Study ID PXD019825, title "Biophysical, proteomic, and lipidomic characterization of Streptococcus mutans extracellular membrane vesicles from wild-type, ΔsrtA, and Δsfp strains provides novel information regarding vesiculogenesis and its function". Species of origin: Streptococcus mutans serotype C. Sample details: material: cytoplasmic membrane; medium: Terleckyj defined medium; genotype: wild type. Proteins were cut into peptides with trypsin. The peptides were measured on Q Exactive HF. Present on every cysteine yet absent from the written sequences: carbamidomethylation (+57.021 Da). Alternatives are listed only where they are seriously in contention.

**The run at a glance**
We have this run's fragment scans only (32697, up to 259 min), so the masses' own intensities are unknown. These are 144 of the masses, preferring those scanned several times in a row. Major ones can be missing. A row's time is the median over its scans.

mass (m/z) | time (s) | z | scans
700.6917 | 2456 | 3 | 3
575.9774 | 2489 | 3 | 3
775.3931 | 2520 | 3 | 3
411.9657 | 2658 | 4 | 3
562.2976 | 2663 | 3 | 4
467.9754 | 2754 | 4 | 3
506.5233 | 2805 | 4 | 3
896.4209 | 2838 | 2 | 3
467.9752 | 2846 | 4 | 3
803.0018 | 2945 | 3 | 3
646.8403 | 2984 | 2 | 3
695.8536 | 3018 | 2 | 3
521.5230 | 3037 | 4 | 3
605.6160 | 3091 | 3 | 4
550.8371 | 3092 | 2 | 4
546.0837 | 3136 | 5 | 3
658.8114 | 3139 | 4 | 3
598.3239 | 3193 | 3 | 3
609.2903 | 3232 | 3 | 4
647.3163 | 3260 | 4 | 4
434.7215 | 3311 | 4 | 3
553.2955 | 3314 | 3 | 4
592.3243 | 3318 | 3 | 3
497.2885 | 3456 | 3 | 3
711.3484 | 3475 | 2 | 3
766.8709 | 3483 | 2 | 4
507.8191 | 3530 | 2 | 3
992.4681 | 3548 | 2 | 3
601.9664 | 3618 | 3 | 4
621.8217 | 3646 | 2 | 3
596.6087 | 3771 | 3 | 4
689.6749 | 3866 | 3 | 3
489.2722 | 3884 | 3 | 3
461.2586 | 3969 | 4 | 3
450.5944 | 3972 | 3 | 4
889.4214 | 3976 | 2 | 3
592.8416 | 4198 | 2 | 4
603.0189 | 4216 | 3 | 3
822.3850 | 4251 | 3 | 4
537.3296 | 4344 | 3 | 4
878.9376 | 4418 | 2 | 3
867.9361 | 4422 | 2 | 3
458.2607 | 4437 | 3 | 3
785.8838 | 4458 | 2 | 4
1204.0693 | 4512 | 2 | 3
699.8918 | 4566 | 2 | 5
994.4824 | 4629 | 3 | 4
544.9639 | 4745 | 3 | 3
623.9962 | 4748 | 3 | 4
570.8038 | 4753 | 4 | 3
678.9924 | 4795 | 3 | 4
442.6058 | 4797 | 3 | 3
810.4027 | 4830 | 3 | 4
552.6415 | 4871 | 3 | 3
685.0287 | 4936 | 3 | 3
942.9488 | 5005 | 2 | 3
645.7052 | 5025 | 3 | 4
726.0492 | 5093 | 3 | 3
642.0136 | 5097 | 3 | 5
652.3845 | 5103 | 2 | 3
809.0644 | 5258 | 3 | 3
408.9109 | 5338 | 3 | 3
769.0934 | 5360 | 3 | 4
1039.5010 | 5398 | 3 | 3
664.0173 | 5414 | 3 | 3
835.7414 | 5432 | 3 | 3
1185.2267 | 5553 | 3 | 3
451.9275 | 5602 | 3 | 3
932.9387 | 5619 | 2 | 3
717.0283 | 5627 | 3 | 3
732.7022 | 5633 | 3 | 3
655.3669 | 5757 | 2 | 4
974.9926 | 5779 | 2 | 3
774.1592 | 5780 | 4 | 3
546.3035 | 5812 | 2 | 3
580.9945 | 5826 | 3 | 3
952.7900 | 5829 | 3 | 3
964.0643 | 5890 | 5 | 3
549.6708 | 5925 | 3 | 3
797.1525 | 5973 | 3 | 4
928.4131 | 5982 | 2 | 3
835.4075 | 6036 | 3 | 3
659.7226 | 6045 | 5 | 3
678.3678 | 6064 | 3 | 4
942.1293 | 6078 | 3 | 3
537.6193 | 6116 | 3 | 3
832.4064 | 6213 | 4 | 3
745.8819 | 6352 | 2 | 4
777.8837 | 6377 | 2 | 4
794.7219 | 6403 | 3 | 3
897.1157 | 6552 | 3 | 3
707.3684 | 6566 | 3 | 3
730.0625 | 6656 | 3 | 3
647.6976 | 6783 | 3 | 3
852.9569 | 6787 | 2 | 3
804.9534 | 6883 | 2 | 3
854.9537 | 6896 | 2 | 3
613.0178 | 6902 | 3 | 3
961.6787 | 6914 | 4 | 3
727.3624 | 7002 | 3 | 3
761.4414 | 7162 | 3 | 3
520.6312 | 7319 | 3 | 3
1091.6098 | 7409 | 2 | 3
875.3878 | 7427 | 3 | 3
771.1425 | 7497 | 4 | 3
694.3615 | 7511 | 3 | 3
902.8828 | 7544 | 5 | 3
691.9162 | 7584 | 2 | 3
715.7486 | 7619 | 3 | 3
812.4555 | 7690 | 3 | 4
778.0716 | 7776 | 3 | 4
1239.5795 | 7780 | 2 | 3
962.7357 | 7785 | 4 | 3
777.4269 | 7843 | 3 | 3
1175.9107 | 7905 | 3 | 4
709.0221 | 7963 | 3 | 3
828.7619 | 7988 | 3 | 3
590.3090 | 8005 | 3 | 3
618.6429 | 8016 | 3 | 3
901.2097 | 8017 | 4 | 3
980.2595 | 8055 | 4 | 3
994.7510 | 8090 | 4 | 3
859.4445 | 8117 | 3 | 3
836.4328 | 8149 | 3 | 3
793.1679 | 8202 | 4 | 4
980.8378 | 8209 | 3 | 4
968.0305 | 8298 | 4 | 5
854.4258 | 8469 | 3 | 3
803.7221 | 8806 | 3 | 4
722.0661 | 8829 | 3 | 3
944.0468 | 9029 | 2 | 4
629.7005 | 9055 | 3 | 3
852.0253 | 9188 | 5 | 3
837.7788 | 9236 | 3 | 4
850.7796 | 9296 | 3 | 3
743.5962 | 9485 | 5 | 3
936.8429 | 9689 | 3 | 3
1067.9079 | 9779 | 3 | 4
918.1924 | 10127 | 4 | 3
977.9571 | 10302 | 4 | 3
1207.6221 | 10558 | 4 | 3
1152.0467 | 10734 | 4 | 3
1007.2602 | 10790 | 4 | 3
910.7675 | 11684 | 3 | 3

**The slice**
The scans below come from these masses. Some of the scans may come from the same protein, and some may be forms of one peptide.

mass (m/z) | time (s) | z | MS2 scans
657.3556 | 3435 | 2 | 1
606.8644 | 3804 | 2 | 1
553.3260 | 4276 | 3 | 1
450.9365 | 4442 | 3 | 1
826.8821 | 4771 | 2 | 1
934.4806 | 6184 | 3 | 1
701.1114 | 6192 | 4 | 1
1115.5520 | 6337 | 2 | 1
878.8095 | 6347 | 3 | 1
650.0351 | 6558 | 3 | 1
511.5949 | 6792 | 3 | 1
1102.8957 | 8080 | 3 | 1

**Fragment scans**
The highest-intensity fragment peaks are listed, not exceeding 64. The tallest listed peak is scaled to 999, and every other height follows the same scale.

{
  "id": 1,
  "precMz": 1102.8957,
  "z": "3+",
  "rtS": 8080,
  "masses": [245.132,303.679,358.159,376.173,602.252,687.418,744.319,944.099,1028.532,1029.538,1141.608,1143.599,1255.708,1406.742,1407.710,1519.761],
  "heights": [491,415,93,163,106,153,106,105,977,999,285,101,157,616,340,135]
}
What each peak is: b2 +ML = 245.132; b13 = 1406.742
Possible sequences:
  MLPFGSIGELYVVGTGLAEGYFADEKLTAEK as its M+1 isotope (55%)
Protein: Amino acid adenylation domain-containing protein (IGS65_008515, A0AAX1K2J3), if the peptide is right

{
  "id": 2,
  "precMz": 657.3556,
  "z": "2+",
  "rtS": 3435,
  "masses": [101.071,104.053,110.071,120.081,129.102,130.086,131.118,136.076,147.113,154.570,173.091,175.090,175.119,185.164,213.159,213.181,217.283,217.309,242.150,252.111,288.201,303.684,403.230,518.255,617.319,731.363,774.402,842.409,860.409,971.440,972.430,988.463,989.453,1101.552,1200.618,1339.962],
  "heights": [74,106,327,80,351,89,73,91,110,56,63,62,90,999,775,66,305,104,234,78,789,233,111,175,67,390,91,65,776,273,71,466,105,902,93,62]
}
What each peak is: y1 +R = 175.119; y2 +L = 288.201; y3 +D = 403.230; y4 +D = 518.255; y5 +V = 617.319; y6 +N = 731.363; y7 +E = 860.409; y8 +Q = 988.463; y9 +L = 1101.552; y10 +V = 1200.618; b2 +IV = 213.159; y8-NH3 = 971.440; a2 = 185.164; int LQ = 242.150; immonium Q = 101.071
Possible sequences:
  IVLQENVDDLR (99%)
Protein: ABC transporter ATP-binding protein (IGS65_002335, A0AAX1K3Q0)

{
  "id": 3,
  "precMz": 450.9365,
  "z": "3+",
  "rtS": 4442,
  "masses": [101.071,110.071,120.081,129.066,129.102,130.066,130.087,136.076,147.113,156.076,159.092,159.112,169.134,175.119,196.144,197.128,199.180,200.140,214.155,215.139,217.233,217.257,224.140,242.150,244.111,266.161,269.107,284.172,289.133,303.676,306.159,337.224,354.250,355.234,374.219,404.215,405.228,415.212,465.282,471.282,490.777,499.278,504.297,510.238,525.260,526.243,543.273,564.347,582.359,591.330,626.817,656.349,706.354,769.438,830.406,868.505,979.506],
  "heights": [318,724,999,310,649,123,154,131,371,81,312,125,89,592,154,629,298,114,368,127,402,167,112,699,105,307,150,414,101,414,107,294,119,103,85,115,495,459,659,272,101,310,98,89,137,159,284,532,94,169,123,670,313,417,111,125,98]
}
What each peak is: y1 +K = 147.113; y2 +H = 284.172; y3 +M = 415.212; y4 +Q = 543.273; y5 +L = 656.349; y6 +L = 769.438; y7 +V = 868.505; b2 +QI = 242.150; b3 +I = 355.234; b5 +QV = 582.359; y1-H2O = 129.102; y1-NH3 = 130.087; y2-H2O = 266.161; y4-H2O = 525.260; y4-NH3 = 526.243; b2-H2O = 224.140; b3-H2O = 337.224; b4-H2O = 465.282; b5-H2O = 564.347; a1 = 101.071; a2 = 214.155; int MH = 269.107; immonium H = 110.071
Possible sequences:
  QIIQVLLQMHK (99%)
Protein: Phosphotransferase family protein (IGS65_005795, A0AAX1K1D4)
Likely interfering peptide: RVGWFDSVVMR [z=3] - y1 = 175.119; y2 = 306.159; y3 = 405.228; b4 = 499.278; y4 = 504.297; y5 = 591.330; y6 = 706.354

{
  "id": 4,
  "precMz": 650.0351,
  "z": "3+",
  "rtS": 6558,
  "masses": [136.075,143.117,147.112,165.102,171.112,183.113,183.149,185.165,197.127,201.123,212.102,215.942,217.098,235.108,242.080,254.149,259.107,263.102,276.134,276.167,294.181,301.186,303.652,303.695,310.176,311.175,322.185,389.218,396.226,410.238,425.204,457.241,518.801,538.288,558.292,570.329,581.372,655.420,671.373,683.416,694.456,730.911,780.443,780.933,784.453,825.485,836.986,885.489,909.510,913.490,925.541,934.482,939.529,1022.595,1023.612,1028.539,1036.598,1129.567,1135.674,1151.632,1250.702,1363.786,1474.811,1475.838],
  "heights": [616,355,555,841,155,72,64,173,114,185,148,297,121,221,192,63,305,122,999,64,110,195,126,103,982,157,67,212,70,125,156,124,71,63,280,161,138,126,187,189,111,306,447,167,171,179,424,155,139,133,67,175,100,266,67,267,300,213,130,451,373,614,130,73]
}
What each peak is: y1 +K = 147.112; y2 +Y = 310.176; y3 +D = 425.204; y4 +L = 538.288; y8 = 934.482; y13++ = 730.911; y14++ +V = 780.443; y15++ +L = 836.986; b2 +FQ = 276.134; b3 +L = 389.218; b2-NH3 = 259.107; immonium Y = 136.075
Possible sequences:
  FQLVGSLLRPADLLDYK (99%)
Protein: Cobalamin-independent methionine synthase II family protein (IGS65_001245, A0AAX1K2Z1)

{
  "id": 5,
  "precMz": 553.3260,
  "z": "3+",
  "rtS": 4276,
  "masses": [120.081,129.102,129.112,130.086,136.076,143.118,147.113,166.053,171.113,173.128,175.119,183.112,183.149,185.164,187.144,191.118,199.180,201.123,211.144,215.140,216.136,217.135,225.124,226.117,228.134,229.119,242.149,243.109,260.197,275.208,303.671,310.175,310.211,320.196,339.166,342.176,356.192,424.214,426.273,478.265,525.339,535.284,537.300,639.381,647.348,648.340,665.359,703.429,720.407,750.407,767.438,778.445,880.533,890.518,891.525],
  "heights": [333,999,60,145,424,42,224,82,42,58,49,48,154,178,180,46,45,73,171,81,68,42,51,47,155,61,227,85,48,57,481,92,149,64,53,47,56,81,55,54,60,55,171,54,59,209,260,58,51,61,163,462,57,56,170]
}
What each peak is: y1 +K = 147.113; y2 +Y = 310.175; y3 +N = 424.214; y4 +L = 537.300; y5 +Q = 665.359; y6 +L = 778.445; y7 +L = 891.525; b2 +SK = 216.136; b4 +PL = 426.273; b5 +V = 525.339; b6 +N = 639.381; b6++ = 320.196; b7 +Q = 767.438; b8 +L = 880.533; y1-H2O = 129.102; y1-NH3 = 130.086; y5-NH3 = 648.340; b7-NH3 = 750.407; int PLV = 310.211; int VNQ = 342.176; int NQL = 356.192; immonium Y = 136.076
Possible sequences:
  SKPLVNQLLQLNYK (99%)
Protein: Phosphotransferase family protein (IGS65_005795, A0AAX1K1D4)

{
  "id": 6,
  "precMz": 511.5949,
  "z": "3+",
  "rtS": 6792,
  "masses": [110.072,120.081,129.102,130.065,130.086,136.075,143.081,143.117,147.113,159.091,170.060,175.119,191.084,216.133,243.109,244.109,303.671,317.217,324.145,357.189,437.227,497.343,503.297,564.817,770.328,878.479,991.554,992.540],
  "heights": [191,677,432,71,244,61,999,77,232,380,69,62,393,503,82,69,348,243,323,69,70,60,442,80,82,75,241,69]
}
What each peak is: y1 +K = 147.113; y3 +GL = 317.217; y4 +W = 503.297; y7 +DFI = 878.479; y8 +L = 991.554; y9++ +H = 564.817; b6 = 770.328; y1-H2O = 129.102; y1-NH3 = 130.086; a2 = 191.084; int WG = 244.109; int WH = 324.145; int WHL = 437.227; immonium H = 110.072; immonium F = 120.081; immonium W = 159.091
Possible sequences:
  SMWHLDFIWGLK (99%)
Protein: Cobalamin-independent methionine synthase II family protein (IGS65_001245, A0AAX1K2Z1)

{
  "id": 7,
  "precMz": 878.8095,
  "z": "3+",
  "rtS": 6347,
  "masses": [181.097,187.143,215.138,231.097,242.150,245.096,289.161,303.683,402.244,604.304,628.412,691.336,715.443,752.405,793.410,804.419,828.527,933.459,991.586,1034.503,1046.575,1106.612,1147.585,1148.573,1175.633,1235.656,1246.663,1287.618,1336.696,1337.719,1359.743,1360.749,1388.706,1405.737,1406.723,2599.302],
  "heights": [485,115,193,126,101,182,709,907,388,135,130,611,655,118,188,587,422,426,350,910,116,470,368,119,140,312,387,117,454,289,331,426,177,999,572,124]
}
What each peak is: y2 +NR = 289.161; y5 +SLN[Deamidated] = 604.304; y6 +S = 691.336; y7 +I = 804.419; y8 +E = 933.459; y9 +T = 1034.503; y10 +L = 1147.585; y12 +LQ = 1388.706; b11 = 1046.575; b12 +E = 1175.633; b13 +A = 1246.663; b14 +L = 1359.743; b14 13C = 1360.749
Possible sequences:
  SLGGAVLHPTIEALQLTEISSLN[Deamidated]NR (85%)
Protein: NAD kinase (nadK, Q8DU98)

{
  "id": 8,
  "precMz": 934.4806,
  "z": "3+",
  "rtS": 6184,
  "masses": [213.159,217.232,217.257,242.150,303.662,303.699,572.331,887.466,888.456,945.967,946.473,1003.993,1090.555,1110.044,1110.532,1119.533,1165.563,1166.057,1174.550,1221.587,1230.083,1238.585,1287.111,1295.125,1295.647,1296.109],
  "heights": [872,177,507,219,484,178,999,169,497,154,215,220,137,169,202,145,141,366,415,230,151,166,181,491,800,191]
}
What each peak is: y4 = 572.331; y7 +SID = 887.466; y14++ = 888.456; y15++ +D = 945.967; y18++ +NVD = 1110.044; y19++ +E = 1174.550; y20++ +Q = 1238.585; y21++ +L = 1295.125; b2 +IV = 213.159; y19-H2O++ = 1165.563; y19-NH3++ = 1166.057; y20-NH3++ = 1230.083; int LQ = 242.150; y15++ 13C = 946.473
Possible sequences:
  IVLQENVDDLREQYAQSIDHIFR (90%)
Protein: ABC transporter ATP-binding protein (IGS65_002335, A0AAX1K3Q0)

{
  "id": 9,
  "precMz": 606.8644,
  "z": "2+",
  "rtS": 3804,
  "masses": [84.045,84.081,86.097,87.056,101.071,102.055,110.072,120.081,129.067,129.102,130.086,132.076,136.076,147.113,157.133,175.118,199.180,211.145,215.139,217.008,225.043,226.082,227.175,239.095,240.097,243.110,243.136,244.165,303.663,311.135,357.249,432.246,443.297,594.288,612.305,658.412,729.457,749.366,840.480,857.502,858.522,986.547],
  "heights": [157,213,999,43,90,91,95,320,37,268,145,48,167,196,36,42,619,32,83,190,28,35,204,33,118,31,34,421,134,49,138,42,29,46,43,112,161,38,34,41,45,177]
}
What each peak is: y1 +K = 147.113; y2 +P = 244.165; y3 +L = 357.249; y6 +STI = 658.412; y8 +QA = 857.502; y9 +E = 986.547; b2 +LL = 227.175; y1-H2O = 129.102; y1-NH3 = 130.086; y8-NH3 = 840.480; a2 = 199.180; int LP = 211.145; int TI = 215.139; int LE = 243.136; immonium E-H2O = 84.045; immonium K-NH3 = 84.081; immonium L/I = 86.097; immonium Q = 101.071; immonium E = 102.055
Possible sequences:
  LLEQASTILPK (99%)
Protein: Cobalamin-independent methionine synthase II family protein (IGS65_001245, A0AAX1K2Z1)

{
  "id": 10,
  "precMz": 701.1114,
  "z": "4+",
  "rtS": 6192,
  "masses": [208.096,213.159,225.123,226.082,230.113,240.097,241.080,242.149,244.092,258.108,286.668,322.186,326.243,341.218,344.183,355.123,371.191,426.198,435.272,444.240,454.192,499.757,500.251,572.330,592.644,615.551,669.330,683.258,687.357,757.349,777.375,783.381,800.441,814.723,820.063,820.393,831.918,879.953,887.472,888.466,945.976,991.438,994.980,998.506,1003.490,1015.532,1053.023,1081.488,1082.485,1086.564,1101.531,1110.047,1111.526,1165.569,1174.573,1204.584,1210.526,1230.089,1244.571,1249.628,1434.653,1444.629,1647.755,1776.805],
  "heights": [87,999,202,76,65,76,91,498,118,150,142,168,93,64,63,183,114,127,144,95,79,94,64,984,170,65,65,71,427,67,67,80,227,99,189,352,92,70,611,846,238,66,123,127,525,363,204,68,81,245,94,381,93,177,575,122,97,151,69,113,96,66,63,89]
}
Same neutral mass as scan 8, at another charge and at about the same time. Recurring here: scan 8's b2, y4, y7, y14++, y15++, y18++ and y19++.
What each peak is: y2 +FR = 322.186; y3 +I = 435.272; y4 +H = 572.330; y4++ = 286.668; y5 +D = 687.357; y5++ = 344.183; y6 +I = 800.441; y7 +S = 887.472; y7++ = 444.240; y8 +Q = 1015.532; y9 +A = 1086.564; y10 +Y = 1249.628; y13++ +REQ = 831.918; y14++ +L = 888.466; y14+++ = 592.644; y15++ +D = 945.976; y16++ +D = 1003.490; y16+++ = 669.330; y17++ +V = 1053.023; y18++ +N = 1110.047; y19++ +E = 1174.573; y19+++ = 783.381; b2 +IV = 213.159; b3 +L = 326.243; y8-NH3 = 998.506; y8-NH3++ = 499.757; y14-NH3++ = 879.953; y16-NH3++ = 994.980; y18-NH3++ = 1101.531; y19-H2O++ = 1165.569; y20-NH3++ = 1230.089; int EN-H2O = 226.082; int QE-CO = 230.113; int QE-H2O = 240.097; int LQ = 242.149; int EN = 244.092; int QE = 258.108; int VLQ = 341.218; int LQE = 371.191
Possible sequences:
  IVLQENVDDLREQYAQSIDHIFR (99%)
Protein: ABC transporter ATP-binding protein (IGS65_002335, A0AAX1K3Q0)

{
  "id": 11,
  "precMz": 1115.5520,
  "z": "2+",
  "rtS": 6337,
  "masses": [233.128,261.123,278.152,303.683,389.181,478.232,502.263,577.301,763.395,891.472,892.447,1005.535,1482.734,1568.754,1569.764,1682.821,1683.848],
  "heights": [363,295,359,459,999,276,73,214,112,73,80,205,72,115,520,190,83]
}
What each peak is: y2 +MK = 278.152; y4 +AE = 478.232; y5 +V = 577.301; y7 +SV = 763.395; y8 +Q[Deamidated] = 892.447; y9 +L = 1005.535; y13 = 1482.734; y14 +S = 1569.764; y15 +I = 1682.821; y2-NH3 = 261.123; y3-H2O = 389.181; int PYQI = 502.263
Possible sequences:
  SAPYQISENAYLQ[Deamidated]SVVAEMK as its M+1 isotope (80%)
  SAPYQISEN[Deamidated]AYLQSVVAEMK as its M+1 isotope (5%)
Protein: Phosphotransferase family protein (IGS65_005795, A0AAX1K1D4)

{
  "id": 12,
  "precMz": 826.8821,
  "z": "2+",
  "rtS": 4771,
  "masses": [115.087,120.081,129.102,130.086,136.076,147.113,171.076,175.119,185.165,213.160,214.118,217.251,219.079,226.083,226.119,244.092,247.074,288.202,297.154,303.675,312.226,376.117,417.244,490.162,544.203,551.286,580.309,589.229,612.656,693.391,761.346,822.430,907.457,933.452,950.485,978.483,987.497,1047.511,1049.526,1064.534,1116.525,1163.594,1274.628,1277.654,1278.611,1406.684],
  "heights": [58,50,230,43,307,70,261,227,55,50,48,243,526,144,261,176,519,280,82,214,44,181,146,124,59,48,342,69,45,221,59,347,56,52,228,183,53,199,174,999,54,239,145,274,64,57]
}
What each peak is: y1 +R = 175.119; y2 +L = 288.202; y3 +E = 417.244; y4 +Y = 580.309; y5 +I = 693.391; y6 +E = 822.430; y7 +Q = 950.485; y8 +N = 1064.534; y9 +V = 1163.594; y10 +N = 1277.654; y11 +E = 1406.684; b2 +DM = 247.074; b3 +E = 376.117; b4 +N = 490.162; b5 +V = 589.229; y7-NH3 = 933.452; y8-NH3 = 1047.511; a2 = 219.079; int NV = 214.118; int EN-H2O = 226.083; int EN = 244.092; immonium Y = 136.076
Possible sequences:
  DMENVNQEIYELR (99%)
Protein: Phosphotransferase family protein (IGS65_005795, A0AAX1K1D4)

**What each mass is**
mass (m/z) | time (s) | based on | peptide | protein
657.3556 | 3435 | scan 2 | IVLQENVDDLR | ABC transporter ATP-binding protein (A0AAX1K3Q0)
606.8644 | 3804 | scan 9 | LLEQASTILPK | Cobalamin-independent methionine synthase II family protein (A0AAX1K2Z1)
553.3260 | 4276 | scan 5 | SKPLVNQLLQLNYK | Phosphotransferase family protein (A0AAX1K1D4)
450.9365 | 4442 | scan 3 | QIIQVLLQMHK | Phosphotransferase family protein (A0AAX1K1D4)
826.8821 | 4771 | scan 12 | DMENVNQEIYELR | Phosphotransferase family protein (A0AAX1K1D4)
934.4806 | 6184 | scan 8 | IVLQENVDDLREQYAQSIDHIFR | ABC transporter ATP-binding protein (A0AAX1K3Q0)
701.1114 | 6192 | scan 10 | IVLQENVDDLREQYAQSIDHIFR | ABC transporter ATP-binding protein (A0AAX1K3Q0)
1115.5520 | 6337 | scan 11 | SAPYQISENAYLQ[Deamidated]SVVAEMK as its M+1 isotope (uncertain) | Phosphotransferase family protein (A0AAX1K1D4)
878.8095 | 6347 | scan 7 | SLGGAVLHPTIEALQLTEISSLN[Deamidated]NR | nadK
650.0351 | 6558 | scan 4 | FQLVGSLLRPADLLDYK | Cobalamin-independent methionine synthase II family protein (A0AAX1K2Z1)
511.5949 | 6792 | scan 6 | SMWHLDFIWGLK | Cobalamin-independent methionine synthase II family protein (A0AAX1K2Z1)
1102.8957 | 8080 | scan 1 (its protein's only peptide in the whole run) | MLPFGSIGELYVVGTGLAEGYFADEKLTAEK as its M+1 isotope (uncertain) | Amino acid adenylation domain-containing protein (A0AAX1K2J3), if the peptide is right (rests on one peptide)

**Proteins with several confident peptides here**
- Scans 2, 8 and 10: 2 peptides of ABC transporter ATP-binding protein (IGS65_002335, A0AAX1K3Q0). These scans cover residues 208-230 of its 235 residues.
- Scans 3, 5, 11 and 12: 4 peptides of Phosphotransferase family protein (IGS65_005795, A0AAX1K1D4). These scans cover residues 85-109, 123-142 and 242-254 of its 260 residues.
- Scans 4, 6 and 9: 3 peptides of Cobalamin-independent methionine synthase II family protein (IGS65_001245, A0AAX1K2Z1). These scans cover residues 6-22, 73-84 and 330-340 of its 381 residues.